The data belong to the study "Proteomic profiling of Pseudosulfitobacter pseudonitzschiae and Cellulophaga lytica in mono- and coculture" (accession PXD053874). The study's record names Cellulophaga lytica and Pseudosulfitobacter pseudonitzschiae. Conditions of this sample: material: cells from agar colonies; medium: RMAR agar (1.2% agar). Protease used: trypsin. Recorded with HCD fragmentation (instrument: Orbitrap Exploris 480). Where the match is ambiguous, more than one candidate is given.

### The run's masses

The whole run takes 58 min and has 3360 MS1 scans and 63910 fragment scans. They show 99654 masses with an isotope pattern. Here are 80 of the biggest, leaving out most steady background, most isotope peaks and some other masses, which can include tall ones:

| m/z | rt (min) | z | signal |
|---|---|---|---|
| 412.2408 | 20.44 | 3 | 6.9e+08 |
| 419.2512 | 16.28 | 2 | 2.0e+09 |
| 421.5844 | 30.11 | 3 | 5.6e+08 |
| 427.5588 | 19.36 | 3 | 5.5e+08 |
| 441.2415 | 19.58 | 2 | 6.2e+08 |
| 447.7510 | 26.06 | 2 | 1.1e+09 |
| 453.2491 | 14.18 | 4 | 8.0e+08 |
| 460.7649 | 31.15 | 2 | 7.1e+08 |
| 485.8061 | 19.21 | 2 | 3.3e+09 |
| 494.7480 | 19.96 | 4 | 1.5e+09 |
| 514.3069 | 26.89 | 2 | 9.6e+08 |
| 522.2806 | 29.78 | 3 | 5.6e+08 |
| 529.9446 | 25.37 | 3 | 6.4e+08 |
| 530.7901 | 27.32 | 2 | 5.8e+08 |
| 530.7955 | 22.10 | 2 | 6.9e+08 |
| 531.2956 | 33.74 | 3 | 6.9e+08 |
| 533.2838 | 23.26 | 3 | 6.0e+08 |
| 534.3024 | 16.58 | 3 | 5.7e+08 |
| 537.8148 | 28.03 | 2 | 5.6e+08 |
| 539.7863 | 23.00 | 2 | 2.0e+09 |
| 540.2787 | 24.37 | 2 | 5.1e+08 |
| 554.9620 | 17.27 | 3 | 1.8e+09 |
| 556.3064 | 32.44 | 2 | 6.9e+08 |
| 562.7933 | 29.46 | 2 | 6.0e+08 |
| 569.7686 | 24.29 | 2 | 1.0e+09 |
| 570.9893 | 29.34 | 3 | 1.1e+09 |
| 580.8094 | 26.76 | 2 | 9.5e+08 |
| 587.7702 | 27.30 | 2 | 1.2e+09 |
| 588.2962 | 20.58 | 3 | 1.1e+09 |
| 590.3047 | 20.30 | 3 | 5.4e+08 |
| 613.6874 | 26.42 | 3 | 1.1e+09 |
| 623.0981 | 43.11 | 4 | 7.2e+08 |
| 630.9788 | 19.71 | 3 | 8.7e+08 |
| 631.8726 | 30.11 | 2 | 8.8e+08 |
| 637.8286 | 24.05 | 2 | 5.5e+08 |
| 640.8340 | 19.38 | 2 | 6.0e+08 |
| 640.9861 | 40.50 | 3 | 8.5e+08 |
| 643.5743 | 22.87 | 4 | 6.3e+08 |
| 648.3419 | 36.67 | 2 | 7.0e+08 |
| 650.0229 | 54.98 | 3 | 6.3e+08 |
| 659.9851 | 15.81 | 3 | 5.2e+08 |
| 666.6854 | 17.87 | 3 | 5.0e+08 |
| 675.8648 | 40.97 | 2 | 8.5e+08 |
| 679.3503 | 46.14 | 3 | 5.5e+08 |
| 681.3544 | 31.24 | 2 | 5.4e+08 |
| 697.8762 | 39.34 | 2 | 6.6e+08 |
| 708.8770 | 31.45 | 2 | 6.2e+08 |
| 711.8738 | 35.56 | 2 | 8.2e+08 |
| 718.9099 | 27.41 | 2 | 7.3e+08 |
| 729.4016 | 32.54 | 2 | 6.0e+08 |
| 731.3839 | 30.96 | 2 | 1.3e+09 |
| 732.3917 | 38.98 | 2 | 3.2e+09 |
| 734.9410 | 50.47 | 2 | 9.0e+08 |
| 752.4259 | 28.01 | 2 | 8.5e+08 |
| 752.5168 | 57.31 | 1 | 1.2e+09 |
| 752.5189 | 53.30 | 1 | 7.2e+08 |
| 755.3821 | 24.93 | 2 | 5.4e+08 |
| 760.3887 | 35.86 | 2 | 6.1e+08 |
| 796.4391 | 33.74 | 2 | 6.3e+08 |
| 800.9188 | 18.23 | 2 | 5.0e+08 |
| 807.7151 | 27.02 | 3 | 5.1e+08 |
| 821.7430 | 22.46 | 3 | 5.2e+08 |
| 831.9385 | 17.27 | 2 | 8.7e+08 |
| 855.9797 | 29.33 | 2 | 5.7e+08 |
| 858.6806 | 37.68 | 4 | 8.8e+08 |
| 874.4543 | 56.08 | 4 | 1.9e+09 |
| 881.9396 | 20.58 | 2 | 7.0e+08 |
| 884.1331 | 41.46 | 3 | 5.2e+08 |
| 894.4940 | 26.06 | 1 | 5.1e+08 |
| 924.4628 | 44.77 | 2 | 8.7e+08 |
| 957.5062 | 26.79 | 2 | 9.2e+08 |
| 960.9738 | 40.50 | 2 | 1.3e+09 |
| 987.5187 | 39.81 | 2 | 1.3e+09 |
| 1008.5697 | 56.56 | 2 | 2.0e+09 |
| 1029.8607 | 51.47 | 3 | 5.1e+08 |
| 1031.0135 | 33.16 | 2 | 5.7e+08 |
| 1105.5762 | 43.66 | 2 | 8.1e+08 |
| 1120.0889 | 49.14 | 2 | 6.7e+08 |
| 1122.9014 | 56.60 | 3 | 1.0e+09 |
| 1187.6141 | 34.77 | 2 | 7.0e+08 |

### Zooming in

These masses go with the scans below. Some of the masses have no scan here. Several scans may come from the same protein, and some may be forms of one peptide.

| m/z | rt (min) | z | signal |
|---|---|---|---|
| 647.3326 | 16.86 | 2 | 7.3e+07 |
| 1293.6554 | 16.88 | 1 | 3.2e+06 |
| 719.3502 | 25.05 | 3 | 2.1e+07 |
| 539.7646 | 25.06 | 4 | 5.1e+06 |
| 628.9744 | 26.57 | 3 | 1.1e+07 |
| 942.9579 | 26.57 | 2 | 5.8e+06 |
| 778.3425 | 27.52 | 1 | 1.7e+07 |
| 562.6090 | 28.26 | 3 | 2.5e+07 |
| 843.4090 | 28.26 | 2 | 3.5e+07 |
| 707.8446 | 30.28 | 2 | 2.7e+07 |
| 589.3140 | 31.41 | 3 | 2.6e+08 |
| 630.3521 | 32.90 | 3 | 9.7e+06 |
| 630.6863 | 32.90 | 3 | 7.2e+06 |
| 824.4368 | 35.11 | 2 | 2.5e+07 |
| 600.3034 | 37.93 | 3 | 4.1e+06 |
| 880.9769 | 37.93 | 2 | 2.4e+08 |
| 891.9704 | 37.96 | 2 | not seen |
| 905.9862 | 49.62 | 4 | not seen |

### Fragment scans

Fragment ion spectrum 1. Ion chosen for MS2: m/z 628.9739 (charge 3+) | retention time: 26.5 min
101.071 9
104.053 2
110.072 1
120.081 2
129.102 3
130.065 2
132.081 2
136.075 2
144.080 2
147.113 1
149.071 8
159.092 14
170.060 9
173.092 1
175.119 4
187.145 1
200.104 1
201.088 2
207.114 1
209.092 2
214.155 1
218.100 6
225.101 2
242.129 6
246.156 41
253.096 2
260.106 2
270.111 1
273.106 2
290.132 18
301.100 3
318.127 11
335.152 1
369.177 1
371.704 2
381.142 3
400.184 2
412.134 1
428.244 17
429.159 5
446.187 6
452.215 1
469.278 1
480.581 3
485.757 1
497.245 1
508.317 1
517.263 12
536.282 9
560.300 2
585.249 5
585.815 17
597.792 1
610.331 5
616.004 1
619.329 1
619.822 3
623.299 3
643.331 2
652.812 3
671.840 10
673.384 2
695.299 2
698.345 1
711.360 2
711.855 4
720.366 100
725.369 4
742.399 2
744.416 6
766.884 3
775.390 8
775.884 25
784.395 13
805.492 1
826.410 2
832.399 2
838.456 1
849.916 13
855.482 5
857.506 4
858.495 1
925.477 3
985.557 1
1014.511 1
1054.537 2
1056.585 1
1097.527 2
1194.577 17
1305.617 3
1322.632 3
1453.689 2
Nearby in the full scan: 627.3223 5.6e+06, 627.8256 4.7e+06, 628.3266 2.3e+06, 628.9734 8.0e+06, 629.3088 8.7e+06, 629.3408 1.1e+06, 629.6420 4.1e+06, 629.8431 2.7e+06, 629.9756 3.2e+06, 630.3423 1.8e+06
Sequence: WMQPGDVTDIPRQDAR (very strong, 99%)
Annotated peaks:
101.071 → imm(Q)
104.053 → imm(M)
159.092 → imm(W)
175.119 → y1
246.156 → y2
260.106 → MQ internal
270.111 → PGD internal
290.132 → a2
318.127 → b2
369.177 → PGDV internal
371.704 → y6++
428.244 → y7++
429.159 → b3-NH3
446.187 → b3
480.581 → y13+++
485.757 → y8++
497.245 → PRQD internal
536.282 → y9++
585.249 → PGDVTD internal
585.815 → y10++
623.299 → parent-NH3+++
643.331 → y11++
671.840 → y12++
711.360 → y13-H2O++
711.855 → y13-NH3++
720.366 → y13++
725.369 → y6-NH3
742.399 → y6
775.390 → y14-H2O++
775.884 → y14-NH3++
784.395 → y14++
838.456 → y7-NH3
849.916 → y15++
855.482 → y7
1054.537 → y9-NH3

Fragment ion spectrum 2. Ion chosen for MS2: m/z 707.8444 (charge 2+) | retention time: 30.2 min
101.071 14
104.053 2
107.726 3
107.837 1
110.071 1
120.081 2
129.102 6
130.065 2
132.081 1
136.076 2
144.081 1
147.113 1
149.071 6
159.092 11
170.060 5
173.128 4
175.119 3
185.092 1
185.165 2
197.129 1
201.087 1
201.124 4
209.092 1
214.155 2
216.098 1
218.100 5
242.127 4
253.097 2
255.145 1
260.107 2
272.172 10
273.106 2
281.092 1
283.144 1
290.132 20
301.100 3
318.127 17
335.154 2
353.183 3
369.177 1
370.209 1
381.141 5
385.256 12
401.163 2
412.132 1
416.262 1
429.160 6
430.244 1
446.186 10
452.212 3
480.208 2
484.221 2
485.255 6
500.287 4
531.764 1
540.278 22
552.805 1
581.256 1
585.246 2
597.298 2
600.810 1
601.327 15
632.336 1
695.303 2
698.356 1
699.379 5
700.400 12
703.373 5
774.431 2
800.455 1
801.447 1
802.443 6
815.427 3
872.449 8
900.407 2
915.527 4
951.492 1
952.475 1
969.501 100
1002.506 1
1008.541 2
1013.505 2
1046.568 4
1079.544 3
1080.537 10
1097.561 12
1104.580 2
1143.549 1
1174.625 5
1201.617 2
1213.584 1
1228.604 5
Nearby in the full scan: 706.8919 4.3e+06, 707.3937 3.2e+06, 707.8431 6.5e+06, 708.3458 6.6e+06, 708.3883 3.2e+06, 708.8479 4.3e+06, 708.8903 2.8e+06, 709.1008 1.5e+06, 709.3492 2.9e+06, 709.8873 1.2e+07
Against scan 1, this peptide measures about 470.23 Da lighter. Shared peaks include that scan's b2, b3 and y1. Shifted by that mass, divided by the ion's charge: that scan's y6 to 272.172 (y2 here), y7 to 385.256 (y3 here), y13++ to 485.255 (y9++ here).
Sequence: WMQPGDVTDIPR (very strong, 99%)
Annotated peaks:
101.071 → imm(Q)
104.053 → imm(M)
159.092 → imm(W)
173.128 → VT-CO internal
175.119 → y1
201.124 → VT internal
255.145 → y2-NH3
260.107 → MQ internal
272.172 → y2
290.132 → a2
318.127 → b2
369.177 → PGDV internal
385.256 → y3
429.160 → b3-NH3
446.186 → b3
485.255 → y9++
500.287 → y4
540.278 → y10-H2O++
601.327 → y5
700.400 → y6
815.427 → y7
872.449 → y8
951.492 → y9-H2O
952.475 → y9-NH3
969.501 → y9
1079.544 → y10-H2O
1080.537 → y10-NH3
1097.561 → y10
1228.604 → y11
Another precursor seems to contribute: QIQMLVATDVAAR [z=2] - b3 370.209, y4 416.262, y6 632.336, y7 703.373, y8 802.443, y9 915.527, y10 1046.568, y11 1174.625

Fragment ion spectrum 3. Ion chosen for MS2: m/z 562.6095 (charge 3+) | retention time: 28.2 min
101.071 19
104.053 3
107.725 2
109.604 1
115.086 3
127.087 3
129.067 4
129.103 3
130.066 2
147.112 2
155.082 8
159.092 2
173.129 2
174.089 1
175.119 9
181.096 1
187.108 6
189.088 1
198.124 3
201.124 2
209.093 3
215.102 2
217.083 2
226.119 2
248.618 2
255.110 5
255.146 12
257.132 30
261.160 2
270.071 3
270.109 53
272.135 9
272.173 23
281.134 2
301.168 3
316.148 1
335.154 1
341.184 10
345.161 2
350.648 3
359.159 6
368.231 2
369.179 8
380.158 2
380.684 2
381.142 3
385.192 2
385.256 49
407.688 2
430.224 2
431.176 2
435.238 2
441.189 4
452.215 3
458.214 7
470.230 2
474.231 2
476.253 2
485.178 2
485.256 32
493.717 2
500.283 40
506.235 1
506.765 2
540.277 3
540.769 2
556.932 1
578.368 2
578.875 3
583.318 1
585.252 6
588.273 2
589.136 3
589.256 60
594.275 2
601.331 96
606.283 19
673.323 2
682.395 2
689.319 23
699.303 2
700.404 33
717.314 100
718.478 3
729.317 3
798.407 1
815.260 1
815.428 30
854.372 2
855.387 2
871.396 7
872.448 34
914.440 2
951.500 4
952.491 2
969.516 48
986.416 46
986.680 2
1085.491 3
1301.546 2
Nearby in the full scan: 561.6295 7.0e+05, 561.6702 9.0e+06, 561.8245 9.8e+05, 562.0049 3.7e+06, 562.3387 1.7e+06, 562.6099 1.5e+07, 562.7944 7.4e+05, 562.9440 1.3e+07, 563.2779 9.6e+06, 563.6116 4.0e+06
Relative to scan 2, the neutral mass is about 271.13 Da heavier. Recurring here: scan 2's y2, y3, y4, y5, y6, y7, y8 and y9++. Moved by the same mass: scan 2's b2 to 589.256 (b4 here), b3 to 717.314 (b5 here).
Sequence: DRWMQPGDVTDIPR (very strong, 99%)
Annotated peaks:
101.071 → imm(Q)
104.053 → imm(M)
127.087 → PG-CO internal
155.082 → PG internal
159.092 → imm(W)
173.129 → VT-CO internal
175.119 → y1
187.108 → DV-CO internal
189.088 → TD-CO internal
198.124 → QP-CO internal
201.124 → VT internal
215.102 → DV internal
217.083 → TD internal
226.119 → QP internal
255.110 → b2-NH3
255.146 → y2-NH3
270.109 → PGD internal
272.135 → b2
272.173 → y2
301.168 → y5++
316.148 → DVT internal
350.648 → b5-NH3++
359.159 → b5++
368.231 → y3-NH3
369.179 → PGDV internal
385.256 → y3
407.688 → b6++
430.224 → a3
431.176 → DVTD internal
441.189 → b3-NH3
458.214 → b3
474.231 → RWM internal
476.253 → y9-H2O++
485.256 → y9++
493.717 → b8++
500.283 → y4
540.277 → y10-H2O++
540.769 → y10-NH3++
556.932 → parent-NH3+++
583.318 → y5-H2O
585.252 → b10-NH3++
589.256 → b4
601.331 → y5
682.395 → y6-H2O
689.319 → a5
699.303 → b5-H2O
700.404 → y6
717.314 → b5
798.407 → y7-NH3
815.428 → y7
854.372 → b7-NH3
871.396 → b7
872.448 → y8
951.500 → y9-H2O
986.416 → b8
1085.491 → b9
1301.546 → b11

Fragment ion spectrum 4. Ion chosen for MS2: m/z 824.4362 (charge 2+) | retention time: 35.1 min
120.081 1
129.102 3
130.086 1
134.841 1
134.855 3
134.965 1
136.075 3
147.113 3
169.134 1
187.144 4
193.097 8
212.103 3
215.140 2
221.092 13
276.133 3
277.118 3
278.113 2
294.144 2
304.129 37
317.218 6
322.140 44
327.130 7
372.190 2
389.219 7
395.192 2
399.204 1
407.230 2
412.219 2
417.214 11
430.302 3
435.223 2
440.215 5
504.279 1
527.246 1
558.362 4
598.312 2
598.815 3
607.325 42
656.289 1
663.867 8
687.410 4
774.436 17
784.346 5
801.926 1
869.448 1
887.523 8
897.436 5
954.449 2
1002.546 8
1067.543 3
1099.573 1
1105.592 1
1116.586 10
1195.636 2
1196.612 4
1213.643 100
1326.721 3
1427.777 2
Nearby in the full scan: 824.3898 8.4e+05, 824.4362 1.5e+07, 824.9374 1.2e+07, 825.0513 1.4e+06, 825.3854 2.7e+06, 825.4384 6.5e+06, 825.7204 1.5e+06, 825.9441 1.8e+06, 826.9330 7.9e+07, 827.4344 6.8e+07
Sequence: GYTLPNDISEQIGLK (very strong, 99%)
Annotated peaks:
129.102 → y1-H2O
130.086 → y1-NH3
136.075 → imm(Y)
147.113 → y1
187.144 → TL-CO internal
193.097 → a2
212.103 → PN internal
215.140 → TL internal
221.092 → b2
294.144 → a3
304.129 → b3-H2O
317.218 → y3
322.140 → b3
327.130 → PND internal
407.230 → a4
417.214 → b4-H2O
430.302 → y4
435.223 → b4
440.215 → LPND internal
527.246 → PNDIS internal
558.362 → y5
598.815 → y11-NH3++
607.325 → y11++
656.289 → PNDISE internal
663.867 → y12++
687.410 → y6
774.436 → y7
887.523 → y8
1002.546 → y9
1099.573 → y10-NH3
1116.586 → y10
1195.636 → y11-H2O
1196.612 → y11-NH3
1213.643 → y11
1326.721 → y12
1427.777 → y13

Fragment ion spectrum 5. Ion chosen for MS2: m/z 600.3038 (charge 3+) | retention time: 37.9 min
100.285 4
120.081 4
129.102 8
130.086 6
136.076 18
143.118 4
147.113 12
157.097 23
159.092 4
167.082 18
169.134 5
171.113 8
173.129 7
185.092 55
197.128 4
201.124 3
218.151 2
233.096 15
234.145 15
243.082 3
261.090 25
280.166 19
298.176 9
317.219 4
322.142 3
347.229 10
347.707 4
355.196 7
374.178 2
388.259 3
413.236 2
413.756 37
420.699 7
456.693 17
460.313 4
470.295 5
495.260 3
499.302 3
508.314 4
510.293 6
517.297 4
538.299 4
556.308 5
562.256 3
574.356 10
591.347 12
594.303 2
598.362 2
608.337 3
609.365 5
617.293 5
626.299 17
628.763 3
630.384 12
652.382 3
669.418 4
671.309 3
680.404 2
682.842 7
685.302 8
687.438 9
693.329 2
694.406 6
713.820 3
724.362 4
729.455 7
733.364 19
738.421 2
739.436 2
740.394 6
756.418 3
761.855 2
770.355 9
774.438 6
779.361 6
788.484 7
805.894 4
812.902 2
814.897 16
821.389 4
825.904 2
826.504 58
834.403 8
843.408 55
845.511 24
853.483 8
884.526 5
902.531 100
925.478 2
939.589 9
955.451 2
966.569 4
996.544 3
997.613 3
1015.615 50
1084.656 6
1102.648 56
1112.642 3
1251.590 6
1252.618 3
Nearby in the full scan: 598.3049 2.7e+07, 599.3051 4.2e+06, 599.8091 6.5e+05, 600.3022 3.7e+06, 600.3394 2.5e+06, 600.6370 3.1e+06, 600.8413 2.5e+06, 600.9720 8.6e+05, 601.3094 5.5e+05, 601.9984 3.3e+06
Relative to scan 4, the neutral mass is about 151.03 Da heavier. The peaks in common include that scan's y1, y3 and y7. Shifted by that mass, divided by the ion's charge: that scan's y11++ to 682.842 (y12++ here).
Sequence: LGYTLPNDISEQIGLK + a calcium ion in place of two protons (+37.947 Da) (site open) (strong, 90%)
Annotated peaks:
129.102 → y1-H2O
130.086 → y1-NH3
136.076 → imm(Y)
143.118 → a2
147.113 → y1
171.113 → b2
317.219 → y3
594.303 → parent-H2O+++
617.293 → y11-H2O++
626.299 → y11++
682.842 → y12++
724.362 → y13-H2O++
733.364 → y13++
756.418 → y7-H2O
774.438 → y7
805.894 → y14-H2O++
814.897 → y14++
834.403 → y15-H2O++
843.408 → y15++
1251.590 → y11

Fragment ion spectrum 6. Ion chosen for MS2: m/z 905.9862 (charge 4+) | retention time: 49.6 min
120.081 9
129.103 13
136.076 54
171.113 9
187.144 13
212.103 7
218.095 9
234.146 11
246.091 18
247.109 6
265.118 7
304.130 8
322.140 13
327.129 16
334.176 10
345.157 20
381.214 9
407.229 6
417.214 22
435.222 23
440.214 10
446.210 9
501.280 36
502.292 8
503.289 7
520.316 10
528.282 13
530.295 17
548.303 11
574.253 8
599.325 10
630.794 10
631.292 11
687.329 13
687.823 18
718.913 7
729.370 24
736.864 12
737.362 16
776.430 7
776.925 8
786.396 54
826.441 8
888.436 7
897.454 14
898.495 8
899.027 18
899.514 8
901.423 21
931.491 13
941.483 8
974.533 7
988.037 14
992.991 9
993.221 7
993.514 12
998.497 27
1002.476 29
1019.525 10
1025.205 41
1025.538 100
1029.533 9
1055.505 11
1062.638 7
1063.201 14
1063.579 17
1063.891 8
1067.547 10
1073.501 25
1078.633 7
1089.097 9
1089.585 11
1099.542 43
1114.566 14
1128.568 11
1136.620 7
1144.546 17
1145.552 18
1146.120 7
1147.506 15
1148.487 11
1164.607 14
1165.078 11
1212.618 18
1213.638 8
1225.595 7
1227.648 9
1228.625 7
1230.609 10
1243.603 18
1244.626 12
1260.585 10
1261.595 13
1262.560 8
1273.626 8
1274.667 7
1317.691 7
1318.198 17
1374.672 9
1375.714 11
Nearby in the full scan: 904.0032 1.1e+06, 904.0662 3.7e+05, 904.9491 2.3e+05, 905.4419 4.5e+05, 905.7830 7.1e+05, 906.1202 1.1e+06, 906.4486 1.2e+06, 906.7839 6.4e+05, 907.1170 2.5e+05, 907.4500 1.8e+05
Sequence: LGYTLPNDISEQIGLKKLDFYITGDNLAFFSK (strong, 90%)
Annotated peaks:
120.081 → imm(F)
129.103 → y1-H2O
136.076 → imm(Y)
171.113 → b2
234.146 → y2
304.130 → GYT-H2O internal
322.140 → GYT internal
327.129 → PND internal
334.176 → b3
381.214 → y3
407.229 → a4
417.214 → b4-H2O
435.222 → b4
440.214 → LPND internal
520.316 → a5
528.282 → y4
530.295 → b5-H2O
548.303 → b5
599.325 → y5
826.441 → y7
931.491 → y16-NH3++
941.483 → y8
998.497 → y9
1025.205 → y27+++
1025.538 → y27+++ isotope
1089.097 → y19++
1099.542 → y10
1136.620 → y20-H2O++
1212.618 → y11
1317.691 → y23++
1318.198 → y23++ isotope
1375.714 → y12
Another precursor seems to contribute: NMVTGAAQMDGAILVVAATDGPMPQTR [z=3] - b2 246.091, b3 345.157, b4 446.210, y4 501.280, y6 729.370, y7 786.396, y8 901.423, y10 1073.501, y11 1144.546, y12 1243.603

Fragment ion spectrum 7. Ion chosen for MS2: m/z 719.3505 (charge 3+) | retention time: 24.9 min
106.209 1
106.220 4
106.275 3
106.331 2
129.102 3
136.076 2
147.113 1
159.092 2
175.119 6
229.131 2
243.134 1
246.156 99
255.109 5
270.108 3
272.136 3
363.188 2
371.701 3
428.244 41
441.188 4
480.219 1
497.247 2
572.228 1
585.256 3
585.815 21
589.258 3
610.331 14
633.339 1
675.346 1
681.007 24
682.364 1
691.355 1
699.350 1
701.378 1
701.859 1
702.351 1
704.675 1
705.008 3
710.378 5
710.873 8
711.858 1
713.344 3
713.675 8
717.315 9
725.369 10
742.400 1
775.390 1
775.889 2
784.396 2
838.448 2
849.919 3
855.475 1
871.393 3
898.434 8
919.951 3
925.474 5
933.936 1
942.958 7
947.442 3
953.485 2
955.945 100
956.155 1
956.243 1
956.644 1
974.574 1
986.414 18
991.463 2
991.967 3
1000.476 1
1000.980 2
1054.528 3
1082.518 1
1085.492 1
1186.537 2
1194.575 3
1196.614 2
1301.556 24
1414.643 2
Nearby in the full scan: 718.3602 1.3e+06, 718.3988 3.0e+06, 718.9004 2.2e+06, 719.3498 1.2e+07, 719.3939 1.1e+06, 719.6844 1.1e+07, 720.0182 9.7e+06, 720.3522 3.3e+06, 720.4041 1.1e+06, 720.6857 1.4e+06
Against scan 1, the neutral mass is about 271.13 Da heavier. The peaks in common include that scan's y2, y6, y6++, y7, y7++, y10++, y14++ and y15++. Shifted by that mass: scan 1's b2 to 589.258 (b4 here), b3 to 717.315 (b5 here).
Sequence: DRWMQPGDVTDIPRQDAR (very strong, 99%)
Annotated peaks:
159.092 → imm(W)
175.119 → y1
229.131 → y2-NH3
246.156 → y2
255.109 → b2-NH3
270.108 → PGD internal
272.136 → b2
363.188 → y6-NH3++
371.701 → y6++
428.244 → y7++
441.188 → b3-NH3
497.247 → PRQD internal
572.228 → b4-NH3
585.256 → b10-NH3++
585.815 → y10++
589.258 → b4
681.007 → y17+++
711.858 → y13-NH3++
713.344 → parent-H2O+++
713.675 → parent-NH3+++
717.315 → b5
725.369 → y6-NH3
742.400 → y6
775.390 → y14-H2O++
775.889 → y14-NH3++
784.396 → y14++
838.448 → y7-NH3
849.919 → y15++
855.475 → y7
871.393 → b7
898.434 → b15++
942.958 → y16++
947.442 → b16-NH3++
953.485 → y8-NH3
955.945 → b16++
986.414 → b8
991.463 → b17++
991.967 → b17++ isotope
1054.528 → y9-NH3
1085.492 → b9
1186.537 → b10
1301.556 → b11
1414.643 → b12

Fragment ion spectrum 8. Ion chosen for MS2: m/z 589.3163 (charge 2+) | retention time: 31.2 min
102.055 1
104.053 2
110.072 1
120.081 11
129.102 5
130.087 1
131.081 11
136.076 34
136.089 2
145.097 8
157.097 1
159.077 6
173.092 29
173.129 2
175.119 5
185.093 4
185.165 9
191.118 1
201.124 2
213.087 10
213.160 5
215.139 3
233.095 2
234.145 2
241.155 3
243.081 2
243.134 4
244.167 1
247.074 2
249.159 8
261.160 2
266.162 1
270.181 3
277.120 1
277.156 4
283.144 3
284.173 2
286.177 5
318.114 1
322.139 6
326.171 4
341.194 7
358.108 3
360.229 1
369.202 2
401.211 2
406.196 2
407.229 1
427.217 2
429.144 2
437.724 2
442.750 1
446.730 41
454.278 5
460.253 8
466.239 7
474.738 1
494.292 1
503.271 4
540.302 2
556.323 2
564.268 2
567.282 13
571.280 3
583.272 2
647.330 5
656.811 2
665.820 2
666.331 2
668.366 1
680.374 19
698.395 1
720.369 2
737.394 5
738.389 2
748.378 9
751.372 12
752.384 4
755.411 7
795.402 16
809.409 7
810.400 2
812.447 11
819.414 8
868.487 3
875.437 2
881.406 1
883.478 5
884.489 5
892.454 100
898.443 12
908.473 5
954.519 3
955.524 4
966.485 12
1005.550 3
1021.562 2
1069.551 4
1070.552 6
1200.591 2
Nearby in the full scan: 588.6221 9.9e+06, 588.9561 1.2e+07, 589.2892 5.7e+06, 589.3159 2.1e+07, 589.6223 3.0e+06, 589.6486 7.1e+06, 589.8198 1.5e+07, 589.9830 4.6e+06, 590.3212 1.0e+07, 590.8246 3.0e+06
Sequence: TAIPDITGSFR (very strong, 99%)
Annotated peaks:
120.081 → imm(F)
145.097 → a2
173.092 → b2
175.119 → y1
185.093 → PD-CO internal
213.087 → PD internal
215.139 → IT internal
286.177 → b3
326.171 → IPD internal
427.217 → PDIT internal
437.724 → y8-H2O++
446.730 → y8++
466.239 → y4
503.271 → y9++
680.374 → y6
795.402 → y7
892.454 → y8
Another precursor seems to contribute: SAYIEMDAAGGMIIGHK [z=3] - b2 159.077, y2 284.173, b3 322.139, y3 341.194, y4 454.278, b5 564.268, y8 812.447, y9 883.478, y10 954.519, y11 1069.551, y12 1200.591

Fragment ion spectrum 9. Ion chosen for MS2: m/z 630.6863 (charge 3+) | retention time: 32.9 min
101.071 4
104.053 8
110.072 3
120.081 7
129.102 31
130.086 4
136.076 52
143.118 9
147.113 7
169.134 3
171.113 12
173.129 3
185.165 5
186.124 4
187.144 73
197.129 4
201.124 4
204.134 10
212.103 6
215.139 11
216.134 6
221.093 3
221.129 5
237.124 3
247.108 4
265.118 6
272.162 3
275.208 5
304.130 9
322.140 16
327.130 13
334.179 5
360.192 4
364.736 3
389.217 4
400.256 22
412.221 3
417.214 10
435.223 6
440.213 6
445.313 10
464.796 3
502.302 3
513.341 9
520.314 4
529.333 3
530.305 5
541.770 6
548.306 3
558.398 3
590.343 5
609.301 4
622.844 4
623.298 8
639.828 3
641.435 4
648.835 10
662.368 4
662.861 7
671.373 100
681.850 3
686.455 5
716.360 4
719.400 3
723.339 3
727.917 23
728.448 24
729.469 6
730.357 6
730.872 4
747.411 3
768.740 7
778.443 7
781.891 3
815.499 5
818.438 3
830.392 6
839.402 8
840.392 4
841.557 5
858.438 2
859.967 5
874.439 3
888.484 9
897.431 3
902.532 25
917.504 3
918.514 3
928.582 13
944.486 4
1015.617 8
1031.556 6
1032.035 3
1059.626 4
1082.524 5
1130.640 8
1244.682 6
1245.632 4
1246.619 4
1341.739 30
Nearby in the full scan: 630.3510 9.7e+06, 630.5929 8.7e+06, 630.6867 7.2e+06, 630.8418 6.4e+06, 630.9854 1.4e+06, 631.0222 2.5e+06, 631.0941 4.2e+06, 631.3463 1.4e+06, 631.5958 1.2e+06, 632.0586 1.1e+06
Sequence: LGYTLPNDISEQIGLKK with an M+1 precursor (very strong, 99%)
Annotated peaks:
101.071 → imm(Q)
129.102 → y1-H2O
130.086 → y1-NH3
136.076 → imm(Y)
143.118 → a2
147.113 → y1
171.113 → b2
173.129 → IS-CO internal
187.144 → TL-CO internal
197.129 → TL-H2O internal
201.124 → IS internal
212.103 → PN internal
215.139 → TL internal
221.093 → GY internal
237.124 → YT-CO internal
247.108 → YT-H2O internal
265.118 → YT internal
275.208 → y2
304.130 → GYT-H2O internal
322.140 → GYT internal
327.130 → PND internal
334.179 → b3
417.214 → b4-H2O
435.223 → b4
440.213 → LPND internal
445.313 → y4
520.314 → a5
530.305 → b5-H2O
548.306 → b5
558.398 → y5
622.844 → y11++
662.368 → y12-H2O++
662.861 → y12-NH3++
671.373 → y12++
686.455 → y6
719.400 → y13-NH3++
727.917 → y13++
778.443 → y14++
815.499 → y7
859.967 → y15++
874.439 → b8
888.484 → y16++
902.532 → y8
1015.617 → y9
1130.640 → y10
1244.682 → y11
1341.739 → y12

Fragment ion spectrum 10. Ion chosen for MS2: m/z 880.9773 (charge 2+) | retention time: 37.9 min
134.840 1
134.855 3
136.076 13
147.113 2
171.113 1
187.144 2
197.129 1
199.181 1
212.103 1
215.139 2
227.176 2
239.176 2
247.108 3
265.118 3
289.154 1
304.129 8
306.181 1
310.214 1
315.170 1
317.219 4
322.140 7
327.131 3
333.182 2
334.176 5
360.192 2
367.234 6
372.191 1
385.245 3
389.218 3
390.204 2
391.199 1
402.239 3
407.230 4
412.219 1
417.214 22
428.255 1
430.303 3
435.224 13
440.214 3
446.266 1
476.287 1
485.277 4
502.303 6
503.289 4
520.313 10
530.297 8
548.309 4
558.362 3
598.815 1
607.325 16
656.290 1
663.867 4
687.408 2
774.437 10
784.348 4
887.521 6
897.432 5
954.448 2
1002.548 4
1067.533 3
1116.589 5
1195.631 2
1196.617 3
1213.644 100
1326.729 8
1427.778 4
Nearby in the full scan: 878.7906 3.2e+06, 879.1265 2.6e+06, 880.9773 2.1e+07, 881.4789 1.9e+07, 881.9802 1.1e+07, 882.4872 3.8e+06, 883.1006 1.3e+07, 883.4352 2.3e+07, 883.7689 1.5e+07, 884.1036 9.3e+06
Compared with scan 5, this peptide measures about 37.95 Da lighter. Shared peaks include scan 5's b2, y1, y3 and y7. Moved by the same mass, divided by the ion's charge: scan 5's y11 to 1213.644, y11++ to 607.325, y12++ to 663.867.
Sequence: LGYTLPNDISEQIGLK (very strong, 99%)
Annotated peaks:
136.076 → imm(Y)
147.113 → y1
171.113 → b2
187.144 → TL-CO internal
197.129 → TL-H2O internal
212.103 → PN internal
215.139 → TL internal
247.108 → YT-H2O internal
265.118 → YT internal
304.129 → GYT-H2O internal
306.181 → a3
317.219 → y3
322.140 → GYT internal
327.131 → PND internal
334.176 → b3
407.230 → a4
417.214 → b4-H2O
430.303 → y4
435.224 → b4
440.214 → LPND internal
520.313 → a5
530.297 → b5-H2O
548.309 → b5
558.362 → y5
598.815 → y11-NH3++
607.325 → y11++
656.290 → PNDISE internal
663.867 → y12++
687.408 → y6
774.437 → y7
887.521 → y8
1002.548 → y9
1116.589 → y10
1195.631 → y11-H2O
1196.617 → y11-NH3
1213.644 → y11
1326.729 → y12
1427.778 → y13

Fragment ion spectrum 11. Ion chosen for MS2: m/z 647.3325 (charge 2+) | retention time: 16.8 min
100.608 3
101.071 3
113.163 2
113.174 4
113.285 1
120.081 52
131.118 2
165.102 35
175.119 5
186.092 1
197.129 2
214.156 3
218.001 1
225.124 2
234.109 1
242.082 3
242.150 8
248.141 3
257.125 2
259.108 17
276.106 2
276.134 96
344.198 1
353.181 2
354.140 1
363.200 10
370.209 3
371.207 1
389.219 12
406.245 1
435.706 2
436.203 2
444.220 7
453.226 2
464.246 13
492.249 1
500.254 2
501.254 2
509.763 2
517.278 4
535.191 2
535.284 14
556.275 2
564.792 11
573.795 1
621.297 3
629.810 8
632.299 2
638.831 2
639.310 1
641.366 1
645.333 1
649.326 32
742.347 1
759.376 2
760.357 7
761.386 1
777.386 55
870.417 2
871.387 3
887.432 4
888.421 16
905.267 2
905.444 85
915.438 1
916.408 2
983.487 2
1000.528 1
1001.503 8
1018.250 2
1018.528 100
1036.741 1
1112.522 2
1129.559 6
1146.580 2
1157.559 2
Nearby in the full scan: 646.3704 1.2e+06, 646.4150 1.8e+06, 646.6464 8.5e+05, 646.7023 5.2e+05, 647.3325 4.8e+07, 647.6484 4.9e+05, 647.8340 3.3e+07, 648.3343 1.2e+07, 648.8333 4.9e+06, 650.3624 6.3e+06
Sequence: FQIQQNATSTR (very strong, 99%)
Annotated peaks:
101.071 → imm(Q)
120.081 → imm(F)
175.119 → y1
214.156 → QI-CO internal
242.150 → QI internal
248.141 → a2
257.125 → QQ internal
259.108 → b2-NH3
276.134 → b2
363.200 → y3
370.209 → QIQ internal
371.207 → b3-H2O
389.219 → b3
444.220 → y8-H2O++
453.226 → y8++
464.246 → y4
500.254 → b4-NH3
501.254 → y9-NH3++
509.763 → y9++
517.278 → b4
535.284 → y5
564.792 → y10-H2O++
573.795 → y10++
632.299 → y6-NH3
645.333 → b5
649.326 → y6
742.347 → b6-NH3
759.376 → b6
760.357 → y7-NH3
777.386 → y7
887.432 → y8-H2O
888.421 → y8-NH3
905.444 → y8
1000.528 → y9-H2O
1001.503 → y9-NH3
1018.528 → y9
1129.559 → y10-NH3
1146.580 → y10

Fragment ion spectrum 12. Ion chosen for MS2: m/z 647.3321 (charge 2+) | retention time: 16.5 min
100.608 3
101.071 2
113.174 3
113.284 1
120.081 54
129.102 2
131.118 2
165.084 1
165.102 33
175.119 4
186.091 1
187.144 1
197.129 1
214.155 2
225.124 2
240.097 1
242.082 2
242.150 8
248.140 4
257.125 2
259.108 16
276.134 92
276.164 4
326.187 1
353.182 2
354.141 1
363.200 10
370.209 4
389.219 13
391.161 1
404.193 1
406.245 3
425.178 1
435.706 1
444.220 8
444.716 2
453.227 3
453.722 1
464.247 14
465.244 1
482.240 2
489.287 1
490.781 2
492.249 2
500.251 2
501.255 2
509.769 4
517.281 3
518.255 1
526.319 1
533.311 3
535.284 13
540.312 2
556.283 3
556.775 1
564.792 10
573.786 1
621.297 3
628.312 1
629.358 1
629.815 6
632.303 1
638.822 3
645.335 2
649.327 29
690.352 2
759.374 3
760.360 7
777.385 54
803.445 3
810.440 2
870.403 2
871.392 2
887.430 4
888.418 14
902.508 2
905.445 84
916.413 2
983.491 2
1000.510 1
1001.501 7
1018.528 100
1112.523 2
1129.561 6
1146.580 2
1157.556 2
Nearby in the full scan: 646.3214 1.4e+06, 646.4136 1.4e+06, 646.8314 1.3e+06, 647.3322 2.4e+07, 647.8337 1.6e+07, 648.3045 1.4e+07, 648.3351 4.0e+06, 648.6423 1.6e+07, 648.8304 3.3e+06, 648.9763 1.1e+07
The same precursor as scan 11 and at about the same time. Shared peaks include that scan's y5, y6, y7, y8, y8++, y9, y9++ and y10.
Sequence: FQIQQNATSTR (very strong, 99%)
Annotated peaks:
101.071 → imm(Q)
120.081 → imm(F)
175.119 → y1
214.155 → QI-CO internal
242.150 → QI internal
248.140 → a2
257.125 → QQ internal
259.108 → b2-NH3
276.134 → b2
276.164 → y2
363.200 → y3
370.209 → QIQ internal
389.219 → b3
444.220 → y8-H2O++
444.716 → y8-NH3++
453.227 → y8++
464.247 → y4
500.251 → b4-NH3
501.255 → y9-NH3++
509.769 → y9++
517.281 → b4
518.255 → y5-NH3
535.284 → y5
564.792 → y10-H2O++
628.312 → b5-NH3
632.303 → y6-NH3
638.822 → parent-NH3++
645.335 → b5
649.327 → y6
759.374 → b6
760.360 → y7-NH3
777.385 → y7
887.430 → y8-H2O
888.418 → y8-NH3
905.445 → y8
1000.510 → y9-H2O
1001.501 → y9-NH3
1018.528 → y9
1129.561 → y10-NH3
1146.580 → y10

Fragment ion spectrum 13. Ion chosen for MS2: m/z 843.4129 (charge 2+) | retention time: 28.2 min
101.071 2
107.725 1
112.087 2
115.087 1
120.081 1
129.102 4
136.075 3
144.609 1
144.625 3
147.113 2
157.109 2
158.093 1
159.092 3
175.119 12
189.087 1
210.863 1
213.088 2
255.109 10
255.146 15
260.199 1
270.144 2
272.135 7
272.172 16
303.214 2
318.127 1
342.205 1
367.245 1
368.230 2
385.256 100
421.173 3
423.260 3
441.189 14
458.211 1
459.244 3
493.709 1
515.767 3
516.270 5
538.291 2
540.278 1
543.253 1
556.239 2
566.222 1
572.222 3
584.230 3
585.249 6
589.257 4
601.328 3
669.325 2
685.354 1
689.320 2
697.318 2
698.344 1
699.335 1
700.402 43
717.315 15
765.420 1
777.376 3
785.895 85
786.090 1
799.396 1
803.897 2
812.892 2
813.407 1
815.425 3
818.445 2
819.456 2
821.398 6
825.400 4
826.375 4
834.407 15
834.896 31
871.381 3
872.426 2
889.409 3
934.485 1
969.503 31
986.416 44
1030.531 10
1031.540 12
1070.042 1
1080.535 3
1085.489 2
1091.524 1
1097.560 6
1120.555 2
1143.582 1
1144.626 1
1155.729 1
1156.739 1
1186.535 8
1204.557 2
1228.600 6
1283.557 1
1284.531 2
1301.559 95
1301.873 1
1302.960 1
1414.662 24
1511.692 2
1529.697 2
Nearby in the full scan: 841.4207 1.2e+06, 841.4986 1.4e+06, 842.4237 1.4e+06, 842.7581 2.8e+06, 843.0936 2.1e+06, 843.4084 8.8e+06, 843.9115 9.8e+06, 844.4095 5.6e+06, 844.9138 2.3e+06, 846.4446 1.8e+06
Same neutral mass as scan 3, at another charge and at about the same time. The peaks in common include that scan's b9, b11, y1, y2, y3, y5, y6 and y7.
Sequence: DRWMQPGDVTDIPR (very strong, 99%)
Annotated peaks:
101.071 → imm(Q)
112.087 → imm(R-NH3)
157.109 → y1-H2O
158.093 → y1-NH3
159.092 → imm(W)
175.119 → y1
255.109 → b2-NH3
255.146 → y2-NH3
272.135 → b2
272.172 → y2
318.127 → WM internal
367.245 → y3-H2O
368.230 → y3-NH3
385.256 → y3
441.189 → b3-NH3
458.211 → b3
493.709 → b8++
540.278 → y10-H2O++
543.253 → b9++
572.222 → b4-NH3
585.249 → PGDVTD internal
589.257 → b4
601.328 → y5
689.320 → a5
699.335 → y12-NH3++
700.402 → y6
717.315 → b5
777.376 → y13-NH3++
785.895 → y13++
815.425 → y7
834.407 → parent-H2O++
834.896 → parent-NH3++
871.381 → b7
969.503 → y9
986.416 → b8
1080.535 → y10-NH3
1085.489 → b9
1097.560 → y10
1186.535 → b10
1228.600 → y11
1283.557 → b11-H2O
1284.531 → b11-NH3
1301.559 → b11
1511.692 → b13

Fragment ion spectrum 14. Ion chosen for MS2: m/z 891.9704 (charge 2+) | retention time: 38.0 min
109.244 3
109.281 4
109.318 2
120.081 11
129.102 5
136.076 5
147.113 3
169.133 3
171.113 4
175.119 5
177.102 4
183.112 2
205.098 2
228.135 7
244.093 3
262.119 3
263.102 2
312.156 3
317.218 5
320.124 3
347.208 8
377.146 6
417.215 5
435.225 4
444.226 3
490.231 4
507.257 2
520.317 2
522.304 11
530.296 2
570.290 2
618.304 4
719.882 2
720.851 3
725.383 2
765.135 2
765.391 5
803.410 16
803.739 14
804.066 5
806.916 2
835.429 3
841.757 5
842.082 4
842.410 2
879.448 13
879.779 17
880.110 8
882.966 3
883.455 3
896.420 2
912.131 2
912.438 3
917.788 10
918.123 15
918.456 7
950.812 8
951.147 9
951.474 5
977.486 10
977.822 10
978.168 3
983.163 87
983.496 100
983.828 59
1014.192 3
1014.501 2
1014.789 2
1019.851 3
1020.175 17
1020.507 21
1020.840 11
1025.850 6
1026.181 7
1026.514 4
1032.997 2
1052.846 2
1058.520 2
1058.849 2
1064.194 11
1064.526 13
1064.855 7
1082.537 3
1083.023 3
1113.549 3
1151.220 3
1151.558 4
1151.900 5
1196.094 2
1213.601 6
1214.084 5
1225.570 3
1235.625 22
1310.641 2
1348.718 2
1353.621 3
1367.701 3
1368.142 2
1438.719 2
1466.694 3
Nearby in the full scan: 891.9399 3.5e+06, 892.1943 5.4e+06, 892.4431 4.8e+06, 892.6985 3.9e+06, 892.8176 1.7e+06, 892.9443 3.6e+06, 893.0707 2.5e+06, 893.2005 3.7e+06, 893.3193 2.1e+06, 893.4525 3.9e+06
Sequence: LGYTLPNDISEQIGLK plus a sodium ion in place of a proton (+21.982 Da), site not determined (weak, 40%)
Annotated peaks:
129.102 → y1-H2O
136.076 → imm(Y)
147.113 → y1
171.113 → b2
317.218 → y3
417.215 → b4-H2O
435.225 → b4
530.296 → b5-H2O
725.383 → y13++
806.916 → y14++
835.429 → y15++
882.966 → parent-H2O++
883.455 → parent-NH3++
1225.570 → b11
1235.625 → y11
1348.718 → y12
1353.621 → b12
1438.719 → a13
1466.694 → b13

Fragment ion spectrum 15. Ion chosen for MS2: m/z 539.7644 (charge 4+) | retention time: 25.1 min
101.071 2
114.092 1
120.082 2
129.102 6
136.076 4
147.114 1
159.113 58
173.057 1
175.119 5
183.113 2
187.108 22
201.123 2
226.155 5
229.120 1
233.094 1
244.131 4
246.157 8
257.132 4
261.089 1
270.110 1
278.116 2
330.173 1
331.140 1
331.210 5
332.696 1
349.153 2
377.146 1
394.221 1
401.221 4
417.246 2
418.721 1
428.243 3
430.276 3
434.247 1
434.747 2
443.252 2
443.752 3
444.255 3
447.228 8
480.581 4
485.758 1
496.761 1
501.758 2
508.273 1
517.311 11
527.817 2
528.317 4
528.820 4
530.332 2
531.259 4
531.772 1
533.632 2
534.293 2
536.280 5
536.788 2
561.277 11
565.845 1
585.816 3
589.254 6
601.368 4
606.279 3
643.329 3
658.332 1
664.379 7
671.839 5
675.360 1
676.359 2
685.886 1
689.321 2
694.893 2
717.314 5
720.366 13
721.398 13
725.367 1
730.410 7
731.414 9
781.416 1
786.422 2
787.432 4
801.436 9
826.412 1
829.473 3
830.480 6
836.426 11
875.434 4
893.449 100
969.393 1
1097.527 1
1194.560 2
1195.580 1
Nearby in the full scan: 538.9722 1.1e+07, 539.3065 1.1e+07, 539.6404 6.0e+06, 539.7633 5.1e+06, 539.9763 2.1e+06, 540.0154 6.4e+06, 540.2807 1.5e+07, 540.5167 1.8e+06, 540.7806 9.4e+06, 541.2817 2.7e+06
Same neutral mass as scan 7, at another charge and at about the same time. The peaks in common include that scan's b4, b5, y1, y2, y7++ and y10++.
Sequence: DRWMQPGDVTDIPRQDAR (strong, 90%)
Annotated peaks:
101.071 → imm(Q)
175.119 → y1
246.157 → y2
428.243 → y7++
480.581 → y13+++
485.758 → y8++
536.280 → y9++
585.816 → y10++
589.254 → b4
643.329 → y11++
671.839 → y12++
689.321 → a5
717.314 → b5
720.366 → y13++
725.367 → y6-NH3
969.393 → b8-NH3
Another precursor seems to contribute: FRGAEPKVEALLER [z=3] - y3 417.246, y4 530.332, b5 561.277, y5 601.368, b6 658.332, y6 730.410, b7 786.422, y7 829.473

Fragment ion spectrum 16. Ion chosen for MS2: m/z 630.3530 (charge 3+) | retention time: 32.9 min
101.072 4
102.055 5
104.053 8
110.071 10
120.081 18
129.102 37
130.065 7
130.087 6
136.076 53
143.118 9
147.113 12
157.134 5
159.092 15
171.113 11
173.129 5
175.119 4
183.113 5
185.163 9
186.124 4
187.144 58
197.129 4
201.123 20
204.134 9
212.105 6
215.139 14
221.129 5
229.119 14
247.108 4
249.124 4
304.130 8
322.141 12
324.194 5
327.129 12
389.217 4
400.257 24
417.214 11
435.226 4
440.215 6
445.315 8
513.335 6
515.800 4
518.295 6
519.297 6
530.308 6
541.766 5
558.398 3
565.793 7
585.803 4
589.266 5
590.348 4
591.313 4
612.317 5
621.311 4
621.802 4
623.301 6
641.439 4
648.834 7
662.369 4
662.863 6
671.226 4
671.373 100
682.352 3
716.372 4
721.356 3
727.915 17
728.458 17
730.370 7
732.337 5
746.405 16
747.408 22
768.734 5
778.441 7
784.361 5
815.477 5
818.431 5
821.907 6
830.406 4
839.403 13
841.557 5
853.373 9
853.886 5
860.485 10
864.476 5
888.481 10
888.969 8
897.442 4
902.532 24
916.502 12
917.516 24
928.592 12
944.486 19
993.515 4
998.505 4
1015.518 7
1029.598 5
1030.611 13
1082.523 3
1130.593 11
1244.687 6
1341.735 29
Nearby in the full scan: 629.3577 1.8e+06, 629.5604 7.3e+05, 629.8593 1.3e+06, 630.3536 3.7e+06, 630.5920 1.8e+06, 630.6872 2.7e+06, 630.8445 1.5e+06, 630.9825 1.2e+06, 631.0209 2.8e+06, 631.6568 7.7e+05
Compared with scan 10, this peptide measures about 128.10 Da heavier. The peaks in common include scan 10's b2, b4 and y1. Moved by the same mass: scan 10's y3 to 445.315 (y4 here), y4 to 558.398 (y5 here), y7 to 902.532 (y8 here), y10 to 1244.687 (y11 here), y11 to 1341.735 (y12 here).
Sequence: LGYTLPNDISEQIGLKK (very strong, 99%)
Annotated peaks:
101.072 → imm(Q)
102.055 → imm(E)
129.102 → y1-H2O
130.087 → y1-NH3
136.076 → imm(Y)
143.118 → a2
147.113 → y1
171.113 → b2
304.130 → GYT-H2O internal
322.141 → GYT internal
327.129 → PND internal
417.214 → b4-H2O
435.226 → b4
440.215 → LPND internal
445.315 → y4
519.297 → y14+++
558.398 → y5
662.369 → y12-H2O++
662.863 → y12-NH3++
671.373 → y12++
727.915 → y13++
778.441 → y14++
888.481 → y16++
902.532 → y8
1244.687 → y11
1341.735 → y12

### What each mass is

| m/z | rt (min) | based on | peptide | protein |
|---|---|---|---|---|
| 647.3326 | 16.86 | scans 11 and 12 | FQIQQNATSTR | TonB-dependent receptor plug (F0RBA0) |
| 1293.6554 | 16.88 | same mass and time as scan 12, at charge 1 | FQIQQNATSTR | TonB-dependent receptor plug (F0RBA0) |
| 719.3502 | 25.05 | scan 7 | DRWMQPGDVTDIPRQDAR | TonB-dependent receptor plug (F0RBA0) |
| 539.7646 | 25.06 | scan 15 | DRWMQPGDVTDIPRQDAR | TonB-dependent receptor plug (F0RBA0) |
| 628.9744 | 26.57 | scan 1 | WMQPGDVTDIPRQDAR | TonB-dependent receptor plug (F0RBA0) |
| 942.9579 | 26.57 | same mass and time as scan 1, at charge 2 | WMQPGDVTDIPRQDAR | TonB-dependent receptor plug (F0RBA0) |
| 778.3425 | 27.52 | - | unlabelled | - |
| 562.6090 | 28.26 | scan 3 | DRWMQPGDVTDIPR | TonB-dependent receptor plug (F0RBA0) |
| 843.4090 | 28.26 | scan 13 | DRWMQPGDVTDIPR | TonB-dependent receptor plug (F0RBA0) |
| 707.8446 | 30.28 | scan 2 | WMQPGDVTDIPR | TonB-dependent receptor plug (F0RBA0) |
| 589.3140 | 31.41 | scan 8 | TAIPDITGSFR | TonB-dependent receptor plug (F0RBA0) |
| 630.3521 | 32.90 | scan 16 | LGYTLPNDISEQIGLKK | TonB-dependent receptor plug (F0RBA0) |
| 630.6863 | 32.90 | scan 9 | LGYTLPNDISEQIGLKK with an M+1 precursor | TonB-dependent receptor plug (F0RBA0) |
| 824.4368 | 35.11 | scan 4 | GYTLPNDISEQIGLK | TonB-dependent receptor plug (F0RBA0) |
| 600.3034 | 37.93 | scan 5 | LGYTLPNDISEQIGLK with a calcium ion in place of two protons (+37.947 Da); the site is not settled | TonB-dependent receptor plug (F0RBA0) |
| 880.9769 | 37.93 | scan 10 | LGYTLPNDISEQIGLK | TonB-dependent receptor plug (F0RBA0) |
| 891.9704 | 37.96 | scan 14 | LGYTLPNDISEQIGLK with a sodium ion in place of a proton (+21.982 Da); the site is not settled (only a guess) | TonB-dependent receptor plug (F0RBA0), if the peptide is right |
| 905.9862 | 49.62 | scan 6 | LGYTLPNDISEQIGLKKLDFYITGDNLAFFSK | TonB-dependent receptor plug (F0RBA0) |

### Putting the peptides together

- Scans 1, 2, 3, 4, 5, 6, 7, 8, 9, 10, 11, 12, 13, 15 and 16: 10 peptides of TonB-dependent receptor plug (Celly_0667, F0RBA0). These scans cover residues 923-933, 980-1008 and 1023-1054 of its 1087 residues. Scan 14 may belong here too.